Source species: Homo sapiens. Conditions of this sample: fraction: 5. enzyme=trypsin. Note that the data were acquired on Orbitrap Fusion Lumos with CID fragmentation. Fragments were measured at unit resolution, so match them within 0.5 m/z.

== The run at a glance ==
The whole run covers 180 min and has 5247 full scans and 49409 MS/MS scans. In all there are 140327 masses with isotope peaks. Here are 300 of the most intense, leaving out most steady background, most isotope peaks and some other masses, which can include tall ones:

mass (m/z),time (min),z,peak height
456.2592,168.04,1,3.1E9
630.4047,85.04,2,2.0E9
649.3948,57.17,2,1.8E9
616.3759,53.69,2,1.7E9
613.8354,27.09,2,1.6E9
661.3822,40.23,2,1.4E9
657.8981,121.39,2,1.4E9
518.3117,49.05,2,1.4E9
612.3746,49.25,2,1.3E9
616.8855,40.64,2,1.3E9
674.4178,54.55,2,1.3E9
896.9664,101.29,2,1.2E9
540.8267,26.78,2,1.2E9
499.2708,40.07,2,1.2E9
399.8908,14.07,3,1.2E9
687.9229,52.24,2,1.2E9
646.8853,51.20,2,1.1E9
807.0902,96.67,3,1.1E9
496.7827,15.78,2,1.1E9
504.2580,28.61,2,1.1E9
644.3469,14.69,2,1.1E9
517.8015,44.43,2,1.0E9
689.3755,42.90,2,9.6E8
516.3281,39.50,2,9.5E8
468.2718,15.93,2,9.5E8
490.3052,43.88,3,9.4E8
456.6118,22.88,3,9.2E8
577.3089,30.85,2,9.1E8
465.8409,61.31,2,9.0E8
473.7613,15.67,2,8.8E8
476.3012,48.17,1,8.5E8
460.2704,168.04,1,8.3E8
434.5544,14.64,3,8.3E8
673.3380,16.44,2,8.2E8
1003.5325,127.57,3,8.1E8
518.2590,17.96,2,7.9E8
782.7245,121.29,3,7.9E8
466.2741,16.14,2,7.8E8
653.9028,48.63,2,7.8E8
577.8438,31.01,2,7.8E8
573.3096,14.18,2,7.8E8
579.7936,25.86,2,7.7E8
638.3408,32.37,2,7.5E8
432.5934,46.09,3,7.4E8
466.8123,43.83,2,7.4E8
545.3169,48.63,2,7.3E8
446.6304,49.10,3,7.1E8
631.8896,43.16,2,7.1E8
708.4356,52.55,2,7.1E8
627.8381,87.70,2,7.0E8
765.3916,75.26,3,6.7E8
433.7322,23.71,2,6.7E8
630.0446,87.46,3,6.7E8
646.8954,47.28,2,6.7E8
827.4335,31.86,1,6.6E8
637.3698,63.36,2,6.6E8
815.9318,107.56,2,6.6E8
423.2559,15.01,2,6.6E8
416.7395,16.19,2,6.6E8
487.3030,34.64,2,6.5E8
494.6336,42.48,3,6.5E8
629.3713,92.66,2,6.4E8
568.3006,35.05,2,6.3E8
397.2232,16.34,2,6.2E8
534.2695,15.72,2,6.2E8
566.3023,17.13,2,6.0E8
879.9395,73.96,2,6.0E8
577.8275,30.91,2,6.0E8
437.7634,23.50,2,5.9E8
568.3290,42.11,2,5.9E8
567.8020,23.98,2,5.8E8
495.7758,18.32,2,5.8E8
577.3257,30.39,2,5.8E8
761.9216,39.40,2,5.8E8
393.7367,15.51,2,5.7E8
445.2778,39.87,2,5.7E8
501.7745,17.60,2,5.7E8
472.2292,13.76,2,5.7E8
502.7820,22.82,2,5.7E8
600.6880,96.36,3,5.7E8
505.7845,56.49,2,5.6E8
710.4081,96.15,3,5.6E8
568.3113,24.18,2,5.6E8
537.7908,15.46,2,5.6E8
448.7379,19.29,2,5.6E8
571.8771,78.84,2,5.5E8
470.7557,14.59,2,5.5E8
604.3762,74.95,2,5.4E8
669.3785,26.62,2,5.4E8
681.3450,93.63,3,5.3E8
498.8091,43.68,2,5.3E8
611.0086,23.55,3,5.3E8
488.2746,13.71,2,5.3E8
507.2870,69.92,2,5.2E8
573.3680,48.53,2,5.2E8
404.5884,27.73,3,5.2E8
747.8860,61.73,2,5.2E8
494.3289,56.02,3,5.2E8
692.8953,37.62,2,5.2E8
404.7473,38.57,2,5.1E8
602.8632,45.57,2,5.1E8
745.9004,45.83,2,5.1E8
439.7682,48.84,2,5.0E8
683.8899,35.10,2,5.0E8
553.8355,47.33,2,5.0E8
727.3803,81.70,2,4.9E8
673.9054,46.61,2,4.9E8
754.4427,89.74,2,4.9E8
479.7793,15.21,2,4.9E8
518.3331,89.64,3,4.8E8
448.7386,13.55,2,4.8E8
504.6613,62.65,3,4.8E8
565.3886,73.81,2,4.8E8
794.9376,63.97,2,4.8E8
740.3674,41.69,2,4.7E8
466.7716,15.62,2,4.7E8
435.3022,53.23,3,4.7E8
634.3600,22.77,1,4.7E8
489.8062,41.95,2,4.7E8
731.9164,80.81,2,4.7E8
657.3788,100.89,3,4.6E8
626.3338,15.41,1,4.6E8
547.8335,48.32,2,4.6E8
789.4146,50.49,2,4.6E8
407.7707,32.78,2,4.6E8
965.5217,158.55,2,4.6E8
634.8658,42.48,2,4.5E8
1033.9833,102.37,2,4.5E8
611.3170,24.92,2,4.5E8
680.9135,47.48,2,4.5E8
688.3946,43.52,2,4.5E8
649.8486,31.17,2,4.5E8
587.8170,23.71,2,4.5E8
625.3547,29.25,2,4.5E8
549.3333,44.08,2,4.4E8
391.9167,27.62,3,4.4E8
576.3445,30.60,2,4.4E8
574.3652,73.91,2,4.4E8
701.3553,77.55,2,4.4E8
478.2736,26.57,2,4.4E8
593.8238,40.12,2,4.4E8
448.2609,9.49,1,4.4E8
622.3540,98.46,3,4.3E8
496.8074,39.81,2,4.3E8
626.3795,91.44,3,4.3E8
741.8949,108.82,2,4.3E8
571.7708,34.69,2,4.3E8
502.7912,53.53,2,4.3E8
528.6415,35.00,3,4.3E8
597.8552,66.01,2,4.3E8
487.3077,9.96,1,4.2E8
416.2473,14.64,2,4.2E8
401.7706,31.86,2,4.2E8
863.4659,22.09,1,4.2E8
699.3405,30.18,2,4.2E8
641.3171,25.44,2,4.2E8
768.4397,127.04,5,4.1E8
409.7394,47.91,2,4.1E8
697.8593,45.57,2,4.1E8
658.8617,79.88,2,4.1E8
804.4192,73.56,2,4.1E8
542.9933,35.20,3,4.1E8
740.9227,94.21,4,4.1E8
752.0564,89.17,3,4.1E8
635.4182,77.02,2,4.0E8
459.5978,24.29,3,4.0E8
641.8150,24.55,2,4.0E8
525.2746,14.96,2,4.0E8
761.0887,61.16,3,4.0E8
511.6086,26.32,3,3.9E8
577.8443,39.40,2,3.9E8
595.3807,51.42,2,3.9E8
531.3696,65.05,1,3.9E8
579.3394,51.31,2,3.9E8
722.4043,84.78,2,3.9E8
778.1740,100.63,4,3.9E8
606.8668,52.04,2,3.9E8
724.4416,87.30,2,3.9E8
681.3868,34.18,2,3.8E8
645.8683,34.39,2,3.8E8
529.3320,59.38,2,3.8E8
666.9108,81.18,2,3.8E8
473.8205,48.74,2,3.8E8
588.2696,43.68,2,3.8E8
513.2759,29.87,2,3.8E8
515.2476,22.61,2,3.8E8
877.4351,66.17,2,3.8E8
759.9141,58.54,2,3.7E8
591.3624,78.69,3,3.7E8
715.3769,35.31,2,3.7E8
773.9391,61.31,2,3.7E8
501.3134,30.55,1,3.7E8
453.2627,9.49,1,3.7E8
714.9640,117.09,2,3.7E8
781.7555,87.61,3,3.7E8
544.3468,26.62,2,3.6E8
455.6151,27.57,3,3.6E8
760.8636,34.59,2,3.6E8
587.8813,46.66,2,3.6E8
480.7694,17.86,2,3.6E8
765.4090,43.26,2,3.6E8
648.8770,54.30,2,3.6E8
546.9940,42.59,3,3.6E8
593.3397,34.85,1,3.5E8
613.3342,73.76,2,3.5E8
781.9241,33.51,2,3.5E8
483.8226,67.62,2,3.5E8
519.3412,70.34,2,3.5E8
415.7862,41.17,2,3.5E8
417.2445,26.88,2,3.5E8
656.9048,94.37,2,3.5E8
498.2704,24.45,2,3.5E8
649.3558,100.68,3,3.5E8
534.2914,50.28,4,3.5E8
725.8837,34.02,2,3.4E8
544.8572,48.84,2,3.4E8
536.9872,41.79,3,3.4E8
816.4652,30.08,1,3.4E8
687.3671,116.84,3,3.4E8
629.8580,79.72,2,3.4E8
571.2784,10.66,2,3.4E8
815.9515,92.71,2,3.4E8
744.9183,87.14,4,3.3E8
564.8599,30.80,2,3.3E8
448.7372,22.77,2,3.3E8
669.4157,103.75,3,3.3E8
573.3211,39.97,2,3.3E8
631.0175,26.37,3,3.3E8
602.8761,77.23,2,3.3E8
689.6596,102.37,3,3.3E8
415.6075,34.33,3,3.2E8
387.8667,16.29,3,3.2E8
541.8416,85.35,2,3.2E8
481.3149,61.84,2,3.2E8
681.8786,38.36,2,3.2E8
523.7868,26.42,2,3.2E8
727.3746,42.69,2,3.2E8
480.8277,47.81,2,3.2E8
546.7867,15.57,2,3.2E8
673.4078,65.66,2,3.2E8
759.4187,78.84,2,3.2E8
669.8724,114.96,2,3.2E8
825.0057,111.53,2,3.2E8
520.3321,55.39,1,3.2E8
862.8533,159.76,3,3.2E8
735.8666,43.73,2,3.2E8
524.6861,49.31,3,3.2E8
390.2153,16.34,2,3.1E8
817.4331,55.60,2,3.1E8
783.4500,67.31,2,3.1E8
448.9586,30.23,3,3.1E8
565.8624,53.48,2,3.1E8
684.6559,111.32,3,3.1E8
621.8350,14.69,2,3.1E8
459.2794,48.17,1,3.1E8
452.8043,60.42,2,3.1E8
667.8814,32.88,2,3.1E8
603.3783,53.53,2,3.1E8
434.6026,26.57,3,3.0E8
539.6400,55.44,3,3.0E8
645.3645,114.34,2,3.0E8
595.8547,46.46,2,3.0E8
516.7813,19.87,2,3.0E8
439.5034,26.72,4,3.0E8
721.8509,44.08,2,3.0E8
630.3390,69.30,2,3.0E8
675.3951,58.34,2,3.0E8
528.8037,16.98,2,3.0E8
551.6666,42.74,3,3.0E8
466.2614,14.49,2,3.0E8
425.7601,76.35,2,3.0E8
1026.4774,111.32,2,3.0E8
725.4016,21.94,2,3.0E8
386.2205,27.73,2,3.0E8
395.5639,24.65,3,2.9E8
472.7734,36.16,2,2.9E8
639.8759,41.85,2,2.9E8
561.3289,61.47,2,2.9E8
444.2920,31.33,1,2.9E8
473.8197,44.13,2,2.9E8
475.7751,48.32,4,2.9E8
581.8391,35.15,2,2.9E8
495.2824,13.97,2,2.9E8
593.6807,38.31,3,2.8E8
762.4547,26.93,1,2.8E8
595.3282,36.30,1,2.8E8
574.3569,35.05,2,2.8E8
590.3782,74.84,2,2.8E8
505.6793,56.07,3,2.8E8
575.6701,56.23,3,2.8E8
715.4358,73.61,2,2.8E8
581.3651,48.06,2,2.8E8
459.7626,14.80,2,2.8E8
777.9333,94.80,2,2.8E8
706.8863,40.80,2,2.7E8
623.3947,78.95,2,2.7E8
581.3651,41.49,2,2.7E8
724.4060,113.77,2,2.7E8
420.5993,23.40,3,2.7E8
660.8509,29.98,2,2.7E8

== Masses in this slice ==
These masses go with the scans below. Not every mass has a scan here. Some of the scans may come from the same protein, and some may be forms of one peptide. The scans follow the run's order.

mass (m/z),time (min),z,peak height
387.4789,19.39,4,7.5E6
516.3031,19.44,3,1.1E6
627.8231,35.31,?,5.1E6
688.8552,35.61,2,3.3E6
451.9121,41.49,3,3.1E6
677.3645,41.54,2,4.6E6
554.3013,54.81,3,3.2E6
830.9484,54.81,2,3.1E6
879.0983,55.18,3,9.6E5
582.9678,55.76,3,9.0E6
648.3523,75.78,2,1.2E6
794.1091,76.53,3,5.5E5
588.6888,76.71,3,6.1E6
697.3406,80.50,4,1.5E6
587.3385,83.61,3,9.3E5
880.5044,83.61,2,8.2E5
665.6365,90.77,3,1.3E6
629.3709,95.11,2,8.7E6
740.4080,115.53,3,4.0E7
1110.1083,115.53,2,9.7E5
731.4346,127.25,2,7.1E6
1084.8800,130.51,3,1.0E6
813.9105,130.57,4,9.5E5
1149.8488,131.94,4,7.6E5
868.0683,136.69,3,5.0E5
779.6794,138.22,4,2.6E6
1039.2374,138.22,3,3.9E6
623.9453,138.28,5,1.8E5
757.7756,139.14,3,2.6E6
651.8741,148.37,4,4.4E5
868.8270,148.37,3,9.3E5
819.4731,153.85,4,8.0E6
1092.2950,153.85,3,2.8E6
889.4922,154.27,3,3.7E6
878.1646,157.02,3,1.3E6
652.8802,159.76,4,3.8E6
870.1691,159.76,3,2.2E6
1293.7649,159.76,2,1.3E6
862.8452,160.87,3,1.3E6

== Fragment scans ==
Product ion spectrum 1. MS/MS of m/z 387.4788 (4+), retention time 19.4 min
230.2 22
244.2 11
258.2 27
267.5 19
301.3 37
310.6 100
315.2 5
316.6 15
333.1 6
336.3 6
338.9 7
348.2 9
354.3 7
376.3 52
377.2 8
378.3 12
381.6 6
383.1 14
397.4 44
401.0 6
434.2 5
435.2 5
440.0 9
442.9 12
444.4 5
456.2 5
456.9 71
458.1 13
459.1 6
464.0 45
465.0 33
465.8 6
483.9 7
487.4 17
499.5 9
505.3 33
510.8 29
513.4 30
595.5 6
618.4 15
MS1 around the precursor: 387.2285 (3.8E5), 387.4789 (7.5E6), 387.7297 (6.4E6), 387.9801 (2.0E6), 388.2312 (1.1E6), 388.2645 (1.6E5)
Labelled peaks: 310.6 b(5)^3+, 376.3 y(1), 505.3 y(2), 258.2 b(2)^2+, 487.4 a(2) or y(2)-H2O, 618.4 y(3), 383.1 p-H2O^4+, 377.2 y(1) isotope, 336.3 b(3)^2+, 401.0 b(4)^2+
Candidate sequences: {"[+229.1629]-REREEIEK[+229.1629]": "high, 95%"}

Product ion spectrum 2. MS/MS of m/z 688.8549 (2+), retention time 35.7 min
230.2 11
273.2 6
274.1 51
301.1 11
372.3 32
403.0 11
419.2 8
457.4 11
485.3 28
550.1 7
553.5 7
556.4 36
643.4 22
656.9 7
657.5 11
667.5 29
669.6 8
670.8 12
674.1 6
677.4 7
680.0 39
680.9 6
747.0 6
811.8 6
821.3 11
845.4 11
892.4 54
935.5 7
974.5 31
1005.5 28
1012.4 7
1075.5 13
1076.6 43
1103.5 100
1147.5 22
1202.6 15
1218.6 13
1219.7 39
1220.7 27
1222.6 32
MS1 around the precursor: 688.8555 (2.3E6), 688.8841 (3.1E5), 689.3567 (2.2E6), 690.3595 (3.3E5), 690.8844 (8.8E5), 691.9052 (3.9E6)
Labelled peaks: 1103.5 b(8), 892.4 y(7), 274.1 y(2), 1076.6 y(9), 680.0 p-H2O^2+, 556.4 b(4), 372.3 b(2), 974.5 b(7), 667.5 b(5)-H2O, 485.3 b(3), 1005.5 y(8), 1202.6 b(9), 1075.5 a(8), 301.1 b(1), 457.4 a(3), 845.4 b(6), 821.3 y(6), 273.2 a(1)
Candidate sequences: {"[+229.1629]-AAIAEC[+57.0215]EEVR": "very high, 99%"}

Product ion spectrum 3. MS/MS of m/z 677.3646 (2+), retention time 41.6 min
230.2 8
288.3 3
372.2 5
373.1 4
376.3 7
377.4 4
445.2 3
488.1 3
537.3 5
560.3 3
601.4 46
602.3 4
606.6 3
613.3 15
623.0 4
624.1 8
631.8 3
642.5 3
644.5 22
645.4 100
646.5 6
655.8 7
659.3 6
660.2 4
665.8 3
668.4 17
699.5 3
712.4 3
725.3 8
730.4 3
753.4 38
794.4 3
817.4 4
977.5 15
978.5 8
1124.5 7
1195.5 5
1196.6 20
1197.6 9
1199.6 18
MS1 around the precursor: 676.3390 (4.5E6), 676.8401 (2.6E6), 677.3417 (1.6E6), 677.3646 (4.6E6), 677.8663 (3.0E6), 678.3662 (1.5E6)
Labelled peaks: 601.4 y(3), 753.4 b(4), 668.4 p-H2O^2+, 977.5 y(6), 978.5 b(6), 725.3 a(4), 376.3 y(1), 537.3 b(2), 817.4 y(5), 602.3 y(3) isotope, 730.4 y(4), 712.4 y(4)-H2O
Candidate sequences: {"[+229.1629]-FC[+57.0215]SEPQK[+229.1629]": "very high, 99%"}

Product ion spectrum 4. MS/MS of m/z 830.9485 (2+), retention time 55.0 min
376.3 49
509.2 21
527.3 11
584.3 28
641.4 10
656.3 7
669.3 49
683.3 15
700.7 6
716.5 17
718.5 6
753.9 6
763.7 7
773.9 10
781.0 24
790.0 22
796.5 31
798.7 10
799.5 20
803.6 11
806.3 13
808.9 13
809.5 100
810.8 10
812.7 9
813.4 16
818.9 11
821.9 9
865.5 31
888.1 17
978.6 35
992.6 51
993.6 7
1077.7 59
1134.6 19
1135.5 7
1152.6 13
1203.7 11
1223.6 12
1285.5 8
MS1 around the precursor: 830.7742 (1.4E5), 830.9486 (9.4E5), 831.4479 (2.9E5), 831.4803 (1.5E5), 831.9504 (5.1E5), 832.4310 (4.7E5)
Labelled peaks: 1077.7 b(8), 992.6 y(7), 376.3 y(1), 669.3 b(4), 978.6 b(7), 865.5 b(6), 796.5 y(5), 584.3 y(3), 509.2 b(3) or y(2)-H2O, 1134.6 b(9) or y(8)-H2O, 683.3 y(4), 1152.6 y(8), 1223.6 y(9), 527.3 y(2), 641.4 a(4), 821.9 p-H2O^2+, 1285.5 b(10), 993.6 y(7) isotope
Candidate sequences: {"[+229.1629]-HAAC[+57.0215]PVLVGC[+47.9847]K[+229.1629]": "high, 90%"}

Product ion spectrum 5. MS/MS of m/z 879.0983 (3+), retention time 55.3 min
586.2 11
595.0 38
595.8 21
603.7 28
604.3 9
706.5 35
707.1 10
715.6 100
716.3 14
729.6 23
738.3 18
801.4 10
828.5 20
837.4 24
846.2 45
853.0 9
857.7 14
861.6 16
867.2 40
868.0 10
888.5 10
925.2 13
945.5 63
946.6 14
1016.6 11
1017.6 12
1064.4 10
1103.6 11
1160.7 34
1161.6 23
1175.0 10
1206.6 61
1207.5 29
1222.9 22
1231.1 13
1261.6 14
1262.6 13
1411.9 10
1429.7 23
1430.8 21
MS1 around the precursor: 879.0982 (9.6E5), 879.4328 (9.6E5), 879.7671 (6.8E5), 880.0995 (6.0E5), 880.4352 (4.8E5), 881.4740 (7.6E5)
Labelled peaks: 715.6 y(14)^2+, 945.5 y(8), 1206.6 b(9), 846.2 b(15)^2+, 706.5 y(14)-H2O^2+, 1160.7 y(11), 1207.5 b(9) isotope, 603.7 b(9)^2+, 837.4 b(15)-NH3^2+ or b(15)-H2O^2+, 1161.6 y(11) isotope, 729.6 b(12)-H2O^2+, 1429.7 y(14), 1430.8 y(14) isotope, 738.3 b(12)^2+, 946.6 y(8) isotope, 1261.6 y(12) or y(22)^2+, 925.2 b(17)^2+, 1231.1 b(22)^2+, 1103.6 y(10), 1016.6 y(9), 888.5 y(7), 1175.0 b(21)^2+
Candidate sequences: {"NNDK[+229.1629]TDTGMPATGSAGTQEELLR": "high, 90%"}

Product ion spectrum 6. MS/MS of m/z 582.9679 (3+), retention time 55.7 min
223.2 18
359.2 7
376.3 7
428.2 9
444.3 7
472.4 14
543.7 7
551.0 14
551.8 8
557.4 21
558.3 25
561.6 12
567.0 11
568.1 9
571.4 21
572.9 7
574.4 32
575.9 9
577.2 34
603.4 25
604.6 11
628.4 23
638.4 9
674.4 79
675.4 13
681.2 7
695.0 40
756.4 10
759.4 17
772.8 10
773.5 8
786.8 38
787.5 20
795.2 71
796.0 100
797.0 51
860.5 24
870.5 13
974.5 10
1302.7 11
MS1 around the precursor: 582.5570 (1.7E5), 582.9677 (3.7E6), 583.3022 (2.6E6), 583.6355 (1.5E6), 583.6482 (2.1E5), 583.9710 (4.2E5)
Labelled peaks: 674.4 b(4), 695.0 y(11)^2+, 786.8 b(11)^2+, 577.2 p-H2O^3+, 574.4 y(4), 603.4 b(3), 860.5 b(5), 628.4 y(5)-NH3, 557.4 y(4)-NH3, 223.2 y(3)^2+, 472.4 b(2), 675.4 b(4) isotope, 870.5 y(7)-NH3, 1302.7 b(9), 756.4 y(6)-NH3, 974.5 b(6), 638.4 y(10)^2+, 428.2 y(3)-NH3, 773.5 y(6), 376.3 y(9)-H2O^3+, 359.2 b(1), 572.9 y(9)^2+
Candidate sequences: {"[+229.1629]-ELMAWNQAENRR": "very high, 99%"}

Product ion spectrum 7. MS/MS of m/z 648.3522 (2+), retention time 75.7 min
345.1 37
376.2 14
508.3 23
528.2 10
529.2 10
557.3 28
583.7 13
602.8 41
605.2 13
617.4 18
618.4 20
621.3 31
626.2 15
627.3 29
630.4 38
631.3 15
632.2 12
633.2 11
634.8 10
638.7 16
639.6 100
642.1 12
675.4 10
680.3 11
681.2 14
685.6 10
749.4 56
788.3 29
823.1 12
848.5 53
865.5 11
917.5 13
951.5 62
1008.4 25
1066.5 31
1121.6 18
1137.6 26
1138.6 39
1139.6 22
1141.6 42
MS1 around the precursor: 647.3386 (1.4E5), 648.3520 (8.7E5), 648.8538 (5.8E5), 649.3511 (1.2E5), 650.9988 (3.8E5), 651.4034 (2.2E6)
Labelled peaks: 639.6 p-H2O^2+, 951.5 y(7), 749.4 b(4), 848.5 b(5), 345.1 b(1), 621.3 b(3), 788.3 y(6), 1008.4 b(6), 508.3 b(2), 1121.6 b(7), 675.4 y(5)
Candidate sequences: {"[+229.1629]-DYLQVC[+57.0215]LR": "very high, 99%"}

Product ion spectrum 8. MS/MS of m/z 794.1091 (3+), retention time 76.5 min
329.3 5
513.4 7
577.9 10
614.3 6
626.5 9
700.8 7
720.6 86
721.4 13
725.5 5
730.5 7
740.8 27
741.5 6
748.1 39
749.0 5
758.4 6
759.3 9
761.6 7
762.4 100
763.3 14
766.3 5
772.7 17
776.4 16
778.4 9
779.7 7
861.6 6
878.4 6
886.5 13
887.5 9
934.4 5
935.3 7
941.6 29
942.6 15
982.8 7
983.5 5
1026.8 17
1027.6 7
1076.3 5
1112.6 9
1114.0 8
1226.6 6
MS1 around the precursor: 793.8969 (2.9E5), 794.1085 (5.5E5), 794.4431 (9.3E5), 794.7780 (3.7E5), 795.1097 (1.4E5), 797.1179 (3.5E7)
Labelled peaks: 720.6 y(13)^2+, 748.1 b(12)^2+, 941.6 b(7), 1026.8 y(19)^2+, 942.6 b(7) isotope, 886.5 y(8), 577.9 b(9)^2+, 887.5 y(8) isotope, 1112.6 y(10)-NH3, 626.5 b(4) or b(10)^2+, 513.4 b(3), 1226.6 y(11), 861.6 b(14)^2+, 758.4 y(7), 741.5 y(7)-NH3, 725.5 b(5), 329.3 b(1)
Candidate sequences: {"[+229.1629]-VAIIVTDGRPQDQVNEVAAR": "very high, 99%"}

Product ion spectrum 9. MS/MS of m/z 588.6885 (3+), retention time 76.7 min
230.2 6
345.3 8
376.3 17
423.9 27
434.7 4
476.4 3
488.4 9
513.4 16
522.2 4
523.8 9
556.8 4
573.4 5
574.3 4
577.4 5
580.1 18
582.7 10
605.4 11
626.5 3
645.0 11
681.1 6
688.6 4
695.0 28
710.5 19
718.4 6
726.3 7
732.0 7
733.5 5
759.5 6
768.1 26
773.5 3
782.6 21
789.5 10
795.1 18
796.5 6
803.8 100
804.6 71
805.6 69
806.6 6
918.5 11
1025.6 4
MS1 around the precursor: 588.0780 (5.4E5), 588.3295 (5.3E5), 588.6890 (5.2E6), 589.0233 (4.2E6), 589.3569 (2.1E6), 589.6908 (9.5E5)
Labelled peaks: 695.0 b(8)^2+, 423.9 y(3)^2+, 710.5 y(8)^2+, 376.3 y(1), 645.0 y(7)^2+, 918.5 b(6), 605.4 b(3), 789.5 b(5), 582.7 p-H2O^3+, 488.4 y(4)^2+, 523.8 y(5)^2+, 345.3 b(1), 718.4 b(4), 577.4 a(3), 733.5 y(2), 476.4 b(2)
Candidate sequences: {"[+229.1629]-DMEIAELK[+229.1629]K[+229.1629]": "very high, 99%"}

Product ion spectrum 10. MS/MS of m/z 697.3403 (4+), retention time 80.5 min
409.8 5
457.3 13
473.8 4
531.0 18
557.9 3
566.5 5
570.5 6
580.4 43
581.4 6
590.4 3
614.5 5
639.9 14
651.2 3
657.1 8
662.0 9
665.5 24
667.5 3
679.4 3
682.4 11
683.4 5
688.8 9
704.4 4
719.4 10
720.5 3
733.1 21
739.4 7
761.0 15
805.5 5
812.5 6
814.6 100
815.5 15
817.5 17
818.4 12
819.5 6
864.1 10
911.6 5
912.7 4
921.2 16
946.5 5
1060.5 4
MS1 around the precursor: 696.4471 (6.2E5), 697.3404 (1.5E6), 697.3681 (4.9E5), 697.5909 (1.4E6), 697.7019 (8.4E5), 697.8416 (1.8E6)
Labelled peaks: 814.6 y(13)^2+, 580.4 b(7)^2+, 733.1 y(12)^2+, 531.0 b(6)^2+, 921.2 y(15)^2+, 761.0 b(10)^2+, 682.4 y(11)^2+, 864.1 y(14)^2+, 719.4 b(3), 662.0 b(8)^2+, 946.5 b(5), 1060.5 b(6), 720.5 b(3) isotope
Candidate sequences: {"[+229.1629]-YYYVQNVYTPVDEHVYPDHR": "high, 90%"}

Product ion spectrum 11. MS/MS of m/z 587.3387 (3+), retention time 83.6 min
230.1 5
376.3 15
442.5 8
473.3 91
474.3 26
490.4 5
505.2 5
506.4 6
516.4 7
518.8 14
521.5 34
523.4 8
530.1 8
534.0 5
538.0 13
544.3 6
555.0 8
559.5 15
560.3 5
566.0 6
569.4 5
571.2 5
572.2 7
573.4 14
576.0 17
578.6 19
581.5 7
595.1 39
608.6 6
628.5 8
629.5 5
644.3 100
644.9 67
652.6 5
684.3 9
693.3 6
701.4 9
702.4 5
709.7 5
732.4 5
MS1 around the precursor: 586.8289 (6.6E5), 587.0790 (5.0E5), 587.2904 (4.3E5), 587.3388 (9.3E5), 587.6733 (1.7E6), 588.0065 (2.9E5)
Labelled peaks: 644.3 b(9)^2+, 473.3 y(2), 595.1 b(8)^2+, 521.5 b(7)-H2O^2+, 474.3 y(2) isotope, 376.3 y(1), 701.4 y(4), 702.4 y(4) isotope
Candidate sequences: {"[+229.1629]-LIC[+57.0215]NETVEVPK[+229.1629]": "very high, 99%"}

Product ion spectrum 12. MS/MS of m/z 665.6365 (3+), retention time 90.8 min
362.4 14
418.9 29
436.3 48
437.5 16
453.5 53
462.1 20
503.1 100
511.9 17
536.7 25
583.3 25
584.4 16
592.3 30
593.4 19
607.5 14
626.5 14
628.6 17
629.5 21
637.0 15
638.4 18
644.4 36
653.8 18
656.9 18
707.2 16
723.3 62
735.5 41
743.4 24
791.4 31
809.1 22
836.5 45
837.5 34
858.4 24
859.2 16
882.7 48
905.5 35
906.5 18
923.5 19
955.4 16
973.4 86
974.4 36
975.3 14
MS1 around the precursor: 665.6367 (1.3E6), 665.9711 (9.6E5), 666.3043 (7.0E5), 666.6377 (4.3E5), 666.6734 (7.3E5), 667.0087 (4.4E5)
Labelled peaks: 503.1 b(7)-H2O^2+, 973.4 y(8), 723.3 b(4), 436.3 y(4), 882.7 b(13)^2+, 836.5 b(5), 974.4 y(8) isotope, 592.3 b(3), 583.3 y(5), 536.7 y(9)^2+, 743.4 y(6), 858.4 y(7), 809.1 b(12)^2+, 923.5 b(6), 511.9 b(7)^2+, 859.2 y(7) isotope, 955.4 y(8)-H2O, 637.0 y(11)^2+
Candidate sequences: {"[+229.1629]-YQAMLSVDDC[+57.0215]FGM[+15.9949]GR": "very high, 99%"}

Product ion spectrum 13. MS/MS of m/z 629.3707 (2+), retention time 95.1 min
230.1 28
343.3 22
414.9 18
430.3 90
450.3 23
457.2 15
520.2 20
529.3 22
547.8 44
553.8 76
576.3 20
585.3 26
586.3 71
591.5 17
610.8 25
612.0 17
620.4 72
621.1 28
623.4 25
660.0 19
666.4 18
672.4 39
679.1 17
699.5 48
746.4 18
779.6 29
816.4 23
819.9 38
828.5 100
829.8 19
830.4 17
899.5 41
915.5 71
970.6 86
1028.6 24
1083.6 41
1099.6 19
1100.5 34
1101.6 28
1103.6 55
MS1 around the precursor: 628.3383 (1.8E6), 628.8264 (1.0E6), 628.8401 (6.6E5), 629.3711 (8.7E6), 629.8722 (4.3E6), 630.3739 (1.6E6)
Labelled peaks: 828.5 b(5), 430.3 y(4), 970.6 b(7), 620.4 p-H2O^2+, 915.5 y(8), 586.3 b(3), 699.5 b(4), 1083.6 b(8), 899.5 b(6), 672.4 y(6), 343.3 b(1), 457.2 b(2)
Candidate sequences: {"[+229.1629]-LNEIEAALR": "very high, 99%"}

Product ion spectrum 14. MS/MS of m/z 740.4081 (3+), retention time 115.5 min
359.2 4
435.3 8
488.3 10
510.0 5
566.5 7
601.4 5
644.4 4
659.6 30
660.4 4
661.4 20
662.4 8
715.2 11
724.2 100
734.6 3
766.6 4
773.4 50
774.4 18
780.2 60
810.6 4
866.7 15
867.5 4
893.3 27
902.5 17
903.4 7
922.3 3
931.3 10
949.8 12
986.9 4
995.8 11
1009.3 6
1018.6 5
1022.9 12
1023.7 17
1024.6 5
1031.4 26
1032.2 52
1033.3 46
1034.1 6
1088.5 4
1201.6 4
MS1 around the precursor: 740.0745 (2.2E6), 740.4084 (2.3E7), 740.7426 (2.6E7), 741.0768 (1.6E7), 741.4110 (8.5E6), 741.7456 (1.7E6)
Labelled peaks: 724.2 y(9)^2+, 780.2 b(9)^2+, 773.4 b(5), 659.6 y(8)^2+, 893.3 b(11)^2+, 661.4 y(5), 774.4 b(5) isotope, 902.5 b(6), 866.7 y(12)^2+, 1022.9 b(13)^2+, 949.8 b(12)^2+, 931.3 y(13)^2+, 488.3 b(2), 435.3 y(3), 662.4 y(5) isotope, 903.4 b(6) isotope, 566.5 y(7)^2+, 1018.6 y(6), 510.0 y(6)^2+, 359.2 b(1), 1088.5 b(7), 644.4 y(5)-NH3, 1201.6 b(8), 734.6 p-H2O^3+
Candidate sequences: {"[+229.1629]-EELGDEWLK[+229.1629]PELFR": "very high, 99%"}

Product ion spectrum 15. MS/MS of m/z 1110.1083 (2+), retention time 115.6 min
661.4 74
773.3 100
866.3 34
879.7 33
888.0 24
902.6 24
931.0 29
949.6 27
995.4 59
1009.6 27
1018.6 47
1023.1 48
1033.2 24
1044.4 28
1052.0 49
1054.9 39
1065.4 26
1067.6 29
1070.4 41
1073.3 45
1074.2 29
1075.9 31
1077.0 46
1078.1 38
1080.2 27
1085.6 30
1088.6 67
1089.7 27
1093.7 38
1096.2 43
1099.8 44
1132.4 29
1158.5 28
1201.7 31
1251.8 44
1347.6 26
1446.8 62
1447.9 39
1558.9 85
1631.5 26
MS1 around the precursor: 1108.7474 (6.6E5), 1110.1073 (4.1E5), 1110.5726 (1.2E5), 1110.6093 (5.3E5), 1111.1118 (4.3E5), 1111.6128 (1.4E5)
The same neutral mass as scan 14, in a different charge state and at about the same time. The peaks in common include scan 14's b(6), b(7), b(8), b(12)^2+, b(13)^2+, y(5), y(6) and y(13)^2+.
Labelled peaks: 773.3 b(5), 1558.9 b(9), 661.4 y(5), 1088.6 b(7), 1446.8 y(9), 1023.1 b(13)^2+, 1018.6 y(6), 1447.9 y(9) isotope, 1201.7 b(8), 931.0 y(13)^2+, 949.6 b(12)^2+, 1089.7 b(7) isotope, 902.6 b(6)
Candidate sequences: {"[+229.1629]-EELGDEWLK[+229.1629]PELFR": "very high, 99%"}

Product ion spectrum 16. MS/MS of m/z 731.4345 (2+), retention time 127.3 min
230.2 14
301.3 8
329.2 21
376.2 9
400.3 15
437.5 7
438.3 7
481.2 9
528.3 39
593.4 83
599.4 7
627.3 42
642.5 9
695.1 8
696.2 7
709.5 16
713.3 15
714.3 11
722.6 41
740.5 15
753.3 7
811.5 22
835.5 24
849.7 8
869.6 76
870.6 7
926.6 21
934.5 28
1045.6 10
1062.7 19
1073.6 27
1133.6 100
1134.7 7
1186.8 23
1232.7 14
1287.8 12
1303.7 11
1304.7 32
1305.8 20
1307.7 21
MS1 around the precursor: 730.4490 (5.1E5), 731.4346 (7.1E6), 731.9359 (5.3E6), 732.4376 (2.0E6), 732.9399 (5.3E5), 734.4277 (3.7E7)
Labelled peaks: 1133.6 y(10), 593.4 y(5), 869.6 b(6), 627.3 b(4), 722.6 p-H2O^2+, 528.3 b(3), 934.5 y(8), 1073.6 b(8), 835.5 y(7), 1186.8 b(9), 329.2 b(1), 926.6 b(7), 1062.7 y(9), 740.5 b(5), 400.3 b(2), 1287.8 b(10), 1045.6 y(9)-NH3, 301.3 a(1), 1134.7 y(10) isotope, 870.6 b(6) isotope, 599.4 a(4)
Candidate sequences: {"[+229.1629]-VAQVLEGFITR": "very high, 99%"}

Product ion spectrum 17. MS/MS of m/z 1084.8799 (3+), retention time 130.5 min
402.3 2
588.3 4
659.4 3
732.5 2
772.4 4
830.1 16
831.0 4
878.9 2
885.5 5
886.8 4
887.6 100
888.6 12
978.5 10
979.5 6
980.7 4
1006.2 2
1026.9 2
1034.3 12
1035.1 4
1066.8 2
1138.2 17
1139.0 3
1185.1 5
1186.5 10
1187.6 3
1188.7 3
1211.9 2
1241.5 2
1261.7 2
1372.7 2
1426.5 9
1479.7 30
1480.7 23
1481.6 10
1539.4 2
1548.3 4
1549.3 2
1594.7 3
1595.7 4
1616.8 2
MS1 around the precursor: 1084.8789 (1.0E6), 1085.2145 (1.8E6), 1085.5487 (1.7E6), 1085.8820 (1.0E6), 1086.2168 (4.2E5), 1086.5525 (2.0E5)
Labelled peaks: 887.6 b(12)^2+, 1479.7 y(14), 1480.7 y(14) isotope, 1138.2 b(17)^2+, 830.1 b(11)^2+, 1034.3 y(17)^2+, 978.5 y(9), 1186.5 b(9), 1426.5 y(24)^2+ or b(23)^2+, 885.5 b(7), 772.4 b(6), 1187.6 b(9) isotope, 1594.7 y(15), 659.4 b(5), 732.5 y(7), 1006.2 b(15)-H2O^2+
Candidate sequences: {"[+229.1629]-GDGAELIWDK[+229.1629]DDPSAMDFVTSAANLR": "very high, 99%"}

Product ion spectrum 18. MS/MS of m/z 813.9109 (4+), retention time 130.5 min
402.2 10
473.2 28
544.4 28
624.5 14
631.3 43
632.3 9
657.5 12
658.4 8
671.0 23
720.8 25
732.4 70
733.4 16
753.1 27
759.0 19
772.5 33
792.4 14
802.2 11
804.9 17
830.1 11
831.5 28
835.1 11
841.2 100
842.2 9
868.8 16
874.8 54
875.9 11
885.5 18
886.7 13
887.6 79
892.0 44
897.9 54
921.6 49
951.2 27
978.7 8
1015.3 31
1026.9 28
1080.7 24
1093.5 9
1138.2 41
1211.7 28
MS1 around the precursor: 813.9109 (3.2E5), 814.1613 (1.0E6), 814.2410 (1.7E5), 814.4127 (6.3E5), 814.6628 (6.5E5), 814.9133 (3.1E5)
Same neutral mass as scan 17, in a different charge state and at about the same time. The peaks in common include scan 17's b(7), b(11)^2+, b(12)^2+, b(17)^2+, y(7) and y(9).
Labelled peaks: 887.6 b(12)^2+, 732.4 y(7), 631.3 y(6), 1138.2 b(17)^2+, 772.5 b(6) or b(10)^2+, 1015.3 b(15)^2+, 831.5 y(8), 1211.7 b(18)^2+, 473.2 y(4), 544.4 y(5), 1080.7 b(16)^2+, 885.5 b(7), 733.4 y(7) isotope, 886.7 b(7) isotope, 830.1 b(11)^2+, 402.2 b(2) or y(3), 632.3 y(6) isotope, 1093.5 y(10), 978.7 y(9)
Candidate sequences: {"[+229.1629]-GDGAELIWDK[+229.1629]DDPSAMDFVTSAANLR": "very high, 99%"}

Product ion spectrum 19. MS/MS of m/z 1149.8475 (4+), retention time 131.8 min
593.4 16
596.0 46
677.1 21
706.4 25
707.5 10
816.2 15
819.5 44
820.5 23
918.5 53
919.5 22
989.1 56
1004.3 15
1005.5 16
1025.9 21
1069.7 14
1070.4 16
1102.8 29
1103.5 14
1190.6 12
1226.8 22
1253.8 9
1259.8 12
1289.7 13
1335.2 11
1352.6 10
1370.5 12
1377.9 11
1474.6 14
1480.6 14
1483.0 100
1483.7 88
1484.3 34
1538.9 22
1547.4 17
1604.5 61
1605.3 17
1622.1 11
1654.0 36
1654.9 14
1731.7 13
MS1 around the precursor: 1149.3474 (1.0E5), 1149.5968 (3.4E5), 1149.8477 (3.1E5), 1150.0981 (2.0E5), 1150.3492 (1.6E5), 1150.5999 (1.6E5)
Labelled peaks: 1483.0 b(22)^2+ or y(20)^2+, 989.1 y(20)^3+, 918.5 b(6), 596.0 b(9)^2+, 819.5 b(5), 1102.8 y(23)^3+, 706.4 b(4), 820.5 b(5) isotope, 919.5 b(6) isotope, 677.1 y(9)^2+, 593.4 y(5) or b(3), 1005.5 b(7), 1069.7 y(22)^3+, 1289.7 b(10), 1731.7 y(25)^2+, 1190.6 b(9), 1377.9 y(31)^3+ or b(29)^3+, 1622.1 b(24)^2+, 707.5 b(4) isotope, 1352.6 y(9)
Candidate sequences: {"[+229.1629]-YAELLVSQGVVNQPEYEEEISK[+229.1629]YDK[+229.1629]IC[+57.0215]EEAFAR as its M+2 isotope": "high, 85%"}

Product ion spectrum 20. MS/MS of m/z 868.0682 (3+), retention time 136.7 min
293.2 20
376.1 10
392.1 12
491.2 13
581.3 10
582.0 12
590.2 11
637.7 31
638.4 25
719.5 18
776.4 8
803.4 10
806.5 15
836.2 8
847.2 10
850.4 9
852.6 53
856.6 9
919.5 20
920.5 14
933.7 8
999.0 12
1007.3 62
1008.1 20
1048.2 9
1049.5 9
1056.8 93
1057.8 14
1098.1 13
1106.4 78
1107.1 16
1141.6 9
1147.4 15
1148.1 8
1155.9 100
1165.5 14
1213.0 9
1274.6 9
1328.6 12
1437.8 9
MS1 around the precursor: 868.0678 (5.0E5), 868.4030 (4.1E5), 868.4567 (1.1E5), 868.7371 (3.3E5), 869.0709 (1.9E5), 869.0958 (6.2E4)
Labelled peaks: 1155.9 b(17)^2+, 1056.8 b(15)^2+, 1106.4 b(16)^2+, 1007.3 b(14)^2+, 637.7 b(9)^2+, 293.2 y(2), 919.5 b(6), 719.5 b(10)^2+, 806.5 b(5), 1165.5 y(9), 920.5 b(6) isotope, 491.2 y(4), 1328.6 y(10), 392.1 y(3), 590.2 y(5), 581.3 b(8)^2+, 1213.0 b(18)^2+, 1437.8 b(10), 1274.6 b(9), 776.4 y(6)
Candidate sequences: {"[+229.1629]-EANFDINQLYDC[+57.0215]NWVVVNC[+57.0215]": "high, 90%"}

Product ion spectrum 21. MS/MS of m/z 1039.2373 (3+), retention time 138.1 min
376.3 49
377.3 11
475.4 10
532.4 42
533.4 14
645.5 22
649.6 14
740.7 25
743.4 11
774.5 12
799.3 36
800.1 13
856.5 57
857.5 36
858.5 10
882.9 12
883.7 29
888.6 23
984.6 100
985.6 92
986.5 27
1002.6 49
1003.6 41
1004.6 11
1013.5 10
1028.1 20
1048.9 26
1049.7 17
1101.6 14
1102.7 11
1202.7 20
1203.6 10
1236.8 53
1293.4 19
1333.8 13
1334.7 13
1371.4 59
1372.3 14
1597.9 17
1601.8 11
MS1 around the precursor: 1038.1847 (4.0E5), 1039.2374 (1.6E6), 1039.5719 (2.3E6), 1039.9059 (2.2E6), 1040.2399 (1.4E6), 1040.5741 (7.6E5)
Labelled peaks: 984.6 b(7), 856.5 b(6), 376.3 y(1), 1002.6 y(7), 532.4 y(3), 799.3 b(13)^2+, 857.5 b(6) isotope, 740.7 b(12)-H2O^2+, 888.6 y(6), 645.5 y(4), 1202.7 y(9), 1101.6 y(8), 649.6 b(10)^2+, 533.4 y(3) isotope, 1333.8 y(10), 774.5 y(5), 377.3 y(1) isotope, 743.4 b(5), 1102.7 y(8) isotope, 475.4 y(2), 1203.6 y(9) isotope
Candidate sequences: {"[+229.1629]-ELEAAIQPDTSLVSVMTVNNEIGVK[+229.1629]": "very high, 99%"}

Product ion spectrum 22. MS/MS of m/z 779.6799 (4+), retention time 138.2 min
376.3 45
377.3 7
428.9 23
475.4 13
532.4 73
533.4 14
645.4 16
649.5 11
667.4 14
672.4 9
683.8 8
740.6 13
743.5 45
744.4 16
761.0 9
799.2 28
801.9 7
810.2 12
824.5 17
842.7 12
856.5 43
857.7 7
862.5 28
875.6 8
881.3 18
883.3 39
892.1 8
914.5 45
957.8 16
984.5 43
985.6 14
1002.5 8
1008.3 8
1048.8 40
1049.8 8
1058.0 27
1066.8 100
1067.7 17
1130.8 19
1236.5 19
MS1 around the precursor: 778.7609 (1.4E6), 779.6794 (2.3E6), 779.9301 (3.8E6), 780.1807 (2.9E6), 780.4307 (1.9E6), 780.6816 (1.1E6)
Same neutral mass as scan 21, in a different charge state and at about the same time. The peaks in common include scan 21's b(7), b(10)^2+, b(13)^2+, y(1), y(2), y(3), y(4) and y(7).
Labelled peaks: 1066.8 y(18)^2+, 532.4 y(3), 743.5 b(5), 376.3 y(1), 856.5 b(6), 984.5 b(7), 1048.8 b(18)-H2O^2+, 883.3 b(15)-H2O^2+, 799.2 b(13)^2+, 428.9 b(6)^2+, 1236.5 b(21)^2+, 1130.8 y(19)^2+, 957.8 b(16)^2+, 744.4 b(5) isotope, 645.4 y(4), 533.4 y(3) isotope, 985.6 b(7) isotope, 667.4 y(10)^2+, 740.6 b(12)-H2O^2+, 475.4 y(2), 810.2 y(13)^2+, 842.7 b(14)^2+, 649.5 b(10)^2+, 672.4 b(4), 892.1 b(15)^2+, 1008.3 b(17)^2+, 1002.5 y(7), 377.3 y(1) isotope, 801.9 y(13)-NH3^2+, 857.7 b(6) isotope
Candidate sequences: {"[+229.1629]-ELEAAIQPDTSLVSVMTVNNEIGVK[+229.1629]": "high, 90%"}

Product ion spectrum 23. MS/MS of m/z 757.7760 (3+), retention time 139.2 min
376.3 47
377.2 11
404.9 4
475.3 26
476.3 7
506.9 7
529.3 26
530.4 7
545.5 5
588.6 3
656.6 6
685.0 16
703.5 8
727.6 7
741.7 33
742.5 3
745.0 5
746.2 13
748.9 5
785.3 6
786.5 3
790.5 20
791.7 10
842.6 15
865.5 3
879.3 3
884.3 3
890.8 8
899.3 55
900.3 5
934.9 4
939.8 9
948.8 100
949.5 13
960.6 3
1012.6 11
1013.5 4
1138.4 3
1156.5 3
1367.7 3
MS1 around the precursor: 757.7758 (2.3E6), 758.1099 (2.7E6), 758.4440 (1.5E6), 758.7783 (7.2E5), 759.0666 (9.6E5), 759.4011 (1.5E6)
Labelled peaks: 948.8 b(16)^2+, 899.3 b(15)^2+, 376.3 y(1), 741.7 b(12)^2+, 475.3 y(2), 529.3 b(3), 790.5 y(5), 685.0 b(11)^2+, 842.6 b(14)^2+, 1012.6 b(7), 377.2 y(1) isotope, 791.7 y(5) isotope, 939.8 b(16)-H2O^2+, 703.5 y(4), 476.3 y(2) isotope, 530.4 b(3) isotope, 656.6 b(10)^2+, 1013.5 b(7) isotope, 960.6 y(7), 588.6 y(3), 786.5 b(5)
Candidate sequences: {"[+229.1629]-LSVPC[+57.0215]ILGQNGISDLVK[+229.1629]": "very high, 99%"}

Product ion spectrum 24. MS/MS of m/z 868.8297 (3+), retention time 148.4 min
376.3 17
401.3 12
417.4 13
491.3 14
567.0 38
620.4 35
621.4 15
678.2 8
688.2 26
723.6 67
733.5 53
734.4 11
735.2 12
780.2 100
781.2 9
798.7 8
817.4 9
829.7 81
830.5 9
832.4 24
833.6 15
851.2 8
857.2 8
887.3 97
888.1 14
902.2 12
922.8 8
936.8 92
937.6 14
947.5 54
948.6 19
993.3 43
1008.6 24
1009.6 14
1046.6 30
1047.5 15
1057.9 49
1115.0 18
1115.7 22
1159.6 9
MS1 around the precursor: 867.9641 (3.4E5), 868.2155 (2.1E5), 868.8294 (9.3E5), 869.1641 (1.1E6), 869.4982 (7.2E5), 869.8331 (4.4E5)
Labelled peaks: 780.2 b(10)^2+, 887.3 b(12)^2+, 936.8 b(13)^2+, 829.7 b(11)^2+, 723.6 b(9)^2+, 947.5 y(6), 733.5 y(4), 1057.9 b(15)^2+, 993.3 b(14)^2+, 567.0 b(6)^2+, 620.4 y(3), 1046.6 y(7), 688.2 b(8)^2+, 832.4 y(5), 948.6 y(6) isotope, 1115.0 b(16)^2+, 376.3 y(1), 621.4 y(3) isotope, 1047.5 y(7) isotope, 491.3 y(2), 417.4 b(3)^2+, 734.4 y(4) isotope, 1159.6 y(8)
Candidate sequences: {"[+229.1629]-MK[+229.1629]DLADELALVDVIEDK[+229.1629]": "very high, 99%"}

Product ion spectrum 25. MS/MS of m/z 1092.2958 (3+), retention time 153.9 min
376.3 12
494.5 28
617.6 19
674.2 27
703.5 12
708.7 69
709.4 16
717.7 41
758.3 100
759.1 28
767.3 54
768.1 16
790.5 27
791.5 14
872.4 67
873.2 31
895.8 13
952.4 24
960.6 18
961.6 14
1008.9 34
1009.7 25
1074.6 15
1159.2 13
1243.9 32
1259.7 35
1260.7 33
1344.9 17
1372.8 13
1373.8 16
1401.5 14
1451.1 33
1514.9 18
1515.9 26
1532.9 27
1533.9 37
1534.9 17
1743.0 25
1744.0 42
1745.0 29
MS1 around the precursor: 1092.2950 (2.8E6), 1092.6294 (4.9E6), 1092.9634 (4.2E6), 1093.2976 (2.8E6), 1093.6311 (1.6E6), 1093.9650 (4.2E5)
Compared with scan 23, the neutral mass is about 1003.56 Da heavier. Shared peaks include that scan's y(1), y(4), y(5) and y(7). Moved by the same mass: scan 23's b(3) to 1532.9 (b(10) here).
Labelled peaks: 872.4 y(14)^2+, 767.3 b(10)^2+, 717.7 b(9)^2+, 1259.7 y(10), 1008.9 b(14)^2+, 1260.7 y(10) isotope, 494.5 b(5)^2+, 674.2 b(8)^2+, 790.5 y(5), 1532.9 b(10), 1515.9 b(10)-NH3, 1743.0 y(14), 952.4 b(13)^2+, 617.6 b(7)^2+, 960.6 y(7), 1514.9 b(10)-H2O, 1074.6 y(8), 791.5 y(5) isotope, 961.6 y(7) isotope, 1372.8 y(11), 895.8 b(12)^2+, 376.3 y(1), 703.5 y(4)
Candidate sequences: {"[+229.1629]-GIK[+229.1629]DDVFLSVPC[+57.0215]ILGQNGISDLVK[+229.1629]": "very high, 99%"}

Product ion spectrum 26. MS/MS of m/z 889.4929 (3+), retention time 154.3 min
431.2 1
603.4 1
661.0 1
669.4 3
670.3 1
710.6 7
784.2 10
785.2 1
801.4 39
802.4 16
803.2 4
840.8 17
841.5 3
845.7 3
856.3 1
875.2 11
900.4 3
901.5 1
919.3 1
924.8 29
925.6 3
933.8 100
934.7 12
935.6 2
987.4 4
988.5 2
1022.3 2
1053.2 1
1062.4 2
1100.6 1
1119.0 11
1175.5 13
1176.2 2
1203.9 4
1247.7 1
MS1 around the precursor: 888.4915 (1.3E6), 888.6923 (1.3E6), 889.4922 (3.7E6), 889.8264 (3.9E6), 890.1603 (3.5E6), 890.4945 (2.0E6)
Labelled peaks: 933.8 b(13)^2+, 801.4 y(7), 924.8 b(13)-H2O^2+, 840.8 b(11)^2+, 802.4 y(7) isotope, 1175.5 b(17)^2+, 875.2 b(12)-H2O^2+, 1119.0 b(16)^2+, 784.2 b(10)^2+, 710.6 b(9)^2+, 1203.9 b(18)^2+, 987.4 y(9), 900.4 y(8), 988.5 y(9) isotope, 1062.4 b(15)^2+, 1100.6 y(10), 1247.7 y(11), 901.5 y(8) isotope
Candidate sequences: {"[+229.1629]-GLYGIK[+229.1629]DDVFLSVPC[+57.0215]ILGQN": "very high, 99%"}

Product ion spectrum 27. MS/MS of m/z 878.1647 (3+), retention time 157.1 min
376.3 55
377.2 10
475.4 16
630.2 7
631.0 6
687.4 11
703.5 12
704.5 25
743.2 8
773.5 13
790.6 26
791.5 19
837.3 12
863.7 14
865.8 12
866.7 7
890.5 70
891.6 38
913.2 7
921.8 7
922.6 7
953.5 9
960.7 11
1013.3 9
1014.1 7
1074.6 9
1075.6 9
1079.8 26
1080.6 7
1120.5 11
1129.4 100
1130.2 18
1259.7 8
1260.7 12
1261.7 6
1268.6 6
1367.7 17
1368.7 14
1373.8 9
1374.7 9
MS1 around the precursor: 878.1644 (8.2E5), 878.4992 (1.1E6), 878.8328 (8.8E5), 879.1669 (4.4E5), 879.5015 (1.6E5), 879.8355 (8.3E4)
Compared with scan 23, the neutral mass is about 361.17 Da heavier. Shared peaks include scan 23's y(1), y(2), y(4), y(5) and y(7). Moved by the same mass, divided by the ion's charge: scan 23's b(3) to 890.5 (b(6) here), b(7) to 1373.8 (b(10) here), b(10)^2+ to 837.3 (b(13)^2+ here), b(11)^2+ to 865.8 (b(14)^2+ here), b(15)^2+ to 1079.8 (b(18)^2+ here).
Labelled peaks: 1129.4 b(19)^2+, 890.5 b(6), 376.3 y(1), 891.6 b(6) isotope, 1079.8 b(18)^2+, 790.6 y(5), 704.5 b(4), 475.4 y(2), 773.5 b(5)-H2O or y(5)-NH3, 837.3 b(13)^2+, 865.8 b(14)^2+, 703.5 y(4), 1260.7 b(9), 960.7 y(7), 377.2 y(1) isotope, 1374.7 b(10) isotope, 1373.8 b(10), 1074.6 y(8), 1259.7 y(10), 630.2 y(10)^2+, 1261.7 b(9) isotope
Candidate sequences: {"[+229.1629]-DVFLSVPC[+57.0215]ILGQNGISDLVK[+229.1629]": "very high, 99%"}

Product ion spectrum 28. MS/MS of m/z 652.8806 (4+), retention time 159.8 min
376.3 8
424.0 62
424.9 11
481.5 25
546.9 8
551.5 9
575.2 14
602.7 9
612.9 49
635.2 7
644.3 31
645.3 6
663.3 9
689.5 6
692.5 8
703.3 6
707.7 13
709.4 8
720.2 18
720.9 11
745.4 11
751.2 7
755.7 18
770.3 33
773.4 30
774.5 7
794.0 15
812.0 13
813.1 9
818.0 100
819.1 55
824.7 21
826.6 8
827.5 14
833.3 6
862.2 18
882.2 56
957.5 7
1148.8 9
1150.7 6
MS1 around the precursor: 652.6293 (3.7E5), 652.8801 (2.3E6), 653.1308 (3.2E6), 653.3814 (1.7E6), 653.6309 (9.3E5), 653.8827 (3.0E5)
Labelled peaks: 424.0 y(3)^2+, 882.2 b(14)^2+, 612.9 y(12)^3+, 770.3 y(9)^2+, 644.3 b(4), 773.4 b(5), 481.5 y(4)^2+, 824.7 b(13)^2+, 720.2 y(8)^2+, 755.7 y(16)^3+, 862.2 y(11)^2+, 575.2 y(11)^3+, 745.4 a(5), 551.5 y(10)^3+, 826.6 y(10)^2+, 692.5 b(11)^2+, 376.3 y(1), 957.5 b(7), 774.5 b(5) isotope, 645.3 b(4) isotope
Candidate sequences: {"[+229.1629]-DLADELALVDVIEDK[+229.1629]LK[+229.1629] plus a sodium ion in place of a proton (+21.982 Da), site not determined": "high, 90%"}

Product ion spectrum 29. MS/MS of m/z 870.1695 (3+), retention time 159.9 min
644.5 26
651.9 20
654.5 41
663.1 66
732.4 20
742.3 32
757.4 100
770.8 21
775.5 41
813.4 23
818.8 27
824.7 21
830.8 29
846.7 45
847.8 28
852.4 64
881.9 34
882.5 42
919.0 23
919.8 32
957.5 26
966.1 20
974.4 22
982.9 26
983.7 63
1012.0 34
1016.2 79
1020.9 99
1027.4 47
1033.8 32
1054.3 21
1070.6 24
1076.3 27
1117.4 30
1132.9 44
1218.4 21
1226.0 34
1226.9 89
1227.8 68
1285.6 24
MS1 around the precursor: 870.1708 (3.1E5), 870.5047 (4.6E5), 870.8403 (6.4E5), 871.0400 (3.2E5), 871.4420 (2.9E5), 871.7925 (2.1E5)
The same neutral mass as scan 28, in a different charge state and at about the same time. A modification may sit on another residue here, which would move the fragments between the two sites. The peaks in common include scan 28's b(4), b(7) and b(14)^2+.
Labelled peaks: 663.1 y(7)^2+, 983.7 y(4), 846.7 y(3), 1132.9 y(16)^2+, 1226.0 y(6), 881.9 b(14)^2+, 1117.4 b(16)^2+, 847.8 y(3) isotope, 1076.3 y(15)^2+, 644.5 b(4), 957.5 b(7), 1070.6 b(8), 919.0 y(12)^2+, 813.4 b(13)^2+
Candidate sequences: {"[+229.1629]-DLADELALVDVIEDK[+229.1629]LK[+229.1629] with a sodium ion in place of a proton (+21.982 Da) (unlocalised)": "high, 90%"}

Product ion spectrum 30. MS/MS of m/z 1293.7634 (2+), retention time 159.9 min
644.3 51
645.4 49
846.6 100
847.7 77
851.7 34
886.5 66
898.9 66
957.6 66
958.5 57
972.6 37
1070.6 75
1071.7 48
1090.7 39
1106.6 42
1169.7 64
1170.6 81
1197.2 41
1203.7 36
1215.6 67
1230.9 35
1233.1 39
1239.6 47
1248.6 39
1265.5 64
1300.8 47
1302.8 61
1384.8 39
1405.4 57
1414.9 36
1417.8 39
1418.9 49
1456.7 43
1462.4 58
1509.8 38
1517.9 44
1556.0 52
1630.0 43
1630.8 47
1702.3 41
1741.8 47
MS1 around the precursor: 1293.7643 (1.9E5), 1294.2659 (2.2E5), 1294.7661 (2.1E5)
Compared with scan 29, the neutral mass is about 21.97 Da lighter. Shared peaks include that scan's b(4), b(7), b(8) and y(3). Shifted by that mass: that scan's y(6) to 1203.7.
Labelled peaks: 846.6 y(3), 1070.6 b(8), 886.5 b(6), 957.6 b(7), 1169.7 b(9), 1302.8 y(7), 644.3 b(4), 1071.7 b(8) isotope, 1630.8 y(10) isotope, 1630.0 y(10), 1090.7 y(5), 1417.8 y(8), 972.6 y(13)^2+, 1203.7 y(6)
Candidate sequences: {"[+229.1629]-DLADELALVDVIEDK[+229.1629]LK[+229.1629]": "very high, 99%"}

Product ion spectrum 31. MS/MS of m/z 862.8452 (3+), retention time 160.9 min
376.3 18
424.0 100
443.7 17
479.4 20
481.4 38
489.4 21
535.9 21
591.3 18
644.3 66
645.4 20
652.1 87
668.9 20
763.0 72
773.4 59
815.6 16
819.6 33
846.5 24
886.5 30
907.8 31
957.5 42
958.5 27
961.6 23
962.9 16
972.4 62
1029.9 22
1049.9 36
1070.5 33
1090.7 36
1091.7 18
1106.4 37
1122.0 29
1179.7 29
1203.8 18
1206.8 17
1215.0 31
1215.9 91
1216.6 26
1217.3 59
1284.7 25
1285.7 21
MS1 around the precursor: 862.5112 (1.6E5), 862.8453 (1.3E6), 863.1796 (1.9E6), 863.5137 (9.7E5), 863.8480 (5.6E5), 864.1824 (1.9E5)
Same neutral mass as scan 30, in a different charge state. Recurring here: that scan's b(4), b(6), b(7), b(8), y(3), y(5), y(6) and y(13)^2+.
Labelled peaks: 424.0 y(3)^2+, 652.1 y(7)^2+, 644.3 b(4), 972.4 y(13)^2+, 773.4 b(5), 957.5 b(7), 481.4 y(4)^2+, 1106.4 b(16)^2+, 1090.7 y(5), 1049.9 b(15)^2+, 1070.5 b(8), 907.8 y(12)^2+, 886.5 b(6), 1122.0 y(16)^2+, 958.5 b(7) isotope, 1284.7 b(10), 846.5 y(3), 961.6 y(4), 1029.9 y(14)^2+, 1285.7 b(10) isotope, 535.9 b(8)^2+, 489.4 y(2), 479.4 b(7)^2+, 645.4 b(4) isotope, 1091.7 y(5) isotope, 1203.8 y(6), 376.3 y(1), 815.6 y(10)^2+
Candidate sequences: {"[+229.1629]-DLADELALVDVIEDK[+229.1629]LK[+229.1629]": "very high, 99%"}

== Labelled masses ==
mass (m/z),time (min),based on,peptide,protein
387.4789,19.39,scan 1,[+229.1629]-REREEIEK[+229.1629],PDAP1
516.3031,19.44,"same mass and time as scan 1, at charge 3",[+229.1629]-REREEIEK[+229.1629],PDAP1
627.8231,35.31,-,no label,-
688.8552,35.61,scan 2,[+229.1629]-AAIAEC[+57.0215]EEVR,POLR2M
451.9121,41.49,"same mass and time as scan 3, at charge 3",[+229.1629]-FC[+57.0215]SEPQK[+229.1629],POLRMT
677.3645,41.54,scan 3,[+229.1629]-FC[+57.0215]SEPQK[+229.1629],POLRMT
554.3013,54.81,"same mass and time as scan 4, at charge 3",[+229.1629]-HAAC[+57.0215]PVLVGC[+47.9847]K[+229.1629],P4HA2
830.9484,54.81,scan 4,[+229.1629]-HAAC[+57.0215]PVLVGC[+47.9847]K[+229.1629],P4HA2
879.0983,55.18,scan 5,NNDK[+229.1629]TDTGMPATGSAGTQEELLR,MICAL1
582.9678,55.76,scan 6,[+229.1629]-ELMAWNQAENRR,MRPS26
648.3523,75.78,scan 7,[+229.1629]-DYLQVC[+57.0215]LR,KIF20B
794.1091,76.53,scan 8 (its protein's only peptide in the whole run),[+229.1629]-VAIIVTDGRPQDQVNEVAAR,MATN3 (rests on one peptide)
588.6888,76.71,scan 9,[+229.1629]-DMEIAELK[+229.1629]K[+229.1629],TRIP11
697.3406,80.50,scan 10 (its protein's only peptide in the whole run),[+229.1629]-YYYVQNVYTPVDEHVYPDHR,PEG10 (rests on one peptide)
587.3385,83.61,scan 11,[+229.1629]-LIC[+57.0215]NETVEVPK[+229.1629],KIF20B
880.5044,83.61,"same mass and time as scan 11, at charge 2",[+229.1629]-LIC[+57.0215]NETVEVPK[+229.1629],KIF20B
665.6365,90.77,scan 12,[+229.1629]-YQAMLSVDDC[+57.0215]FGM[+15.9949]GR,P4HA2
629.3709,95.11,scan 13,[+229.1629]-LNEIEAALR,MICAL1
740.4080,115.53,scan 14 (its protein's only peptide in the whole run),[+229.1629]-EELGDEWLK[+229.1629]PELFR,DERA (rests on one peptide)
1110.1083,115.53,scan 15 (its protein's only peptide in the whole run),[+229.1629]-EELGDEWLK[+229.1629]PELFR,DERA (rests on one peptide)
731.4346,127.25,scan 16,[+229.1629]-VAQVLEGFITR,POLRMT
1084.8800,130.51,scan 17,[+229.1629]-GDGAELIWDK[+229.1629]DDPSAMDFVTSAANLR,UBA2
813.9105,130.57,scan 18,[+229.1629]-GDGAELIWDK[+229.1629]DDPSAMDFVTSAANLR,UBA2
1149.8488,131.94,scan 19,[+229.1629]-YAELLVSQGVVNQPEYEEEISK[+229.1629]YDK[+229.1629]IC[+57.0215]EEAFAR as its M+2 isotope,OGDH
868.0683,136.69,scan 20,[+229.1629]-EANFDINQLYDC[+57.0215]NWVVVNC[+57.0215],OGDH
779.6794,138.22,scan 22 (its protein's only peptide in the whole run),[+229.1629]-ELEAAIQPDTSLVSVMTVNNEIGVK[+229.1629],NFS1 (rests on one peptide)
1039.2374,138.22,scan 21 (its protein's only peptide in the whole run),[+229.1629]-ELEAAIQPDTSLVSVMTVNNEIGVK[+229.1629],NFS1 (rests on one peptide)
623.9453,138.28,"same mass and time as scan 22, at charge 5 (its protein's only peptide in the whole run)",[+229.1629]-ELEAAIQPDTSLVSVMTVNNEIGVK[+229.1629],NFS1 (rests on one peptide)
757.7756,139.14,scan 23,[+229.1629]-LSVPC[+57.0215]ILGQNGISDLVK[+229.1629],LDHA
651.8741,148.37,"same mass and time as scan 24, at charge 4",[+229.1629]-MK[+229.1629]DLADELALVDVIEDK[+229.1629],LDHA
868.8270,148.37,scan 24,[+229.1629]-MK[+229.1629]DLADELALVDVIEDK[+229.1629],LDHA
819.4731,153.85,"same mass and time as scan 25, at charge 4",[+229.1629]-GIK[+229.1629]DDVFLSVPC[+57.0215]ILGQNGISDLVK[+229.1629],LDHA
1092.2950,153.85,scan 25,[+229.1629]-GIK[+229.1629]DDVFLSVPC[+57.0215]ILGQNGISDLVK[+229.1629],LDHA
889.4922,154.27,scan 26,[+229.1629]-GLYGIK[+229.1629]DDVFLSVPC[+57.0215]ILGQN,LDHA
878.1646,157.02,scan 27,[+229.1629]-DVFLSVPC[+57.0215]ILGQNGISDLVK[+229.1629],LDHA
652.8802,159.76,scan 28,[+229.1629]-DLADELALVDVIEDK[+229.1629]LK[+229.1629] with a sodium ion in place of a proton (+21.982 Da); the site is not settled,LDHA
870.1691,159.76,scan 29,[+229.1629]-DLADELALVDVIEDK[+229.1629]LK[+229.1629] with a sodium ion in place of a proton (+21.982 Da); the site is not settled,LDHA
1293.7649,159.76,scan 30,[+229.1629]-DLADELALVDVIEDK[+229.1629]LK[+229.1629],LDHA
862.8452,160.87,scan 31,[+229.1629]-DLADELALVDVIEDK[+229.1629]LK[+229.1629],LDHA

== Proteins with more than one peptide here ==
- Scans 3 and 16: 2 peptides of DNA-directed RNA polymerase, mitochondrial (POLRMT, O00411). These scans cover residues 977-987 and 1191-1197 of its 1230 residues.
- Scans 4 and 12: 2 peptides of Prolyl 4-hydroxylase subunit alpha-2 (P4HA2, O15460). These scans cover residues 160-174 and 501-511 of its 535 residues.
- Scans 5 and 13: 2 peptides of [F-actin]-monooxygenase MICAL1 (MICAL1, Q8TDZ2). These scans cover residues 494-516 and 935-943 of its 1067 residues.
- Scans 7 and 11: 2 peptides of Kinesin-like protein KIF20B (KIF20B, Q96Q89). These scans cover residues 57-64 and 811-821 of its 1820 residues.
- Scans 19 and 20: 2 peptides of 2-oxoglutarate dehydrogenase complex component E1 (OGDH, Q02218). These scans cover residues 540-572 and 814-832 of its 1023 residues.
- Scans 23, 24, 25, 26, 27, 28, 29, 30 and 31: 6 peptides of L-lactate dehydrogenase A chain (LDHA, P00338). These scans cover residues 41-59 and 279-305 of its 332 residues.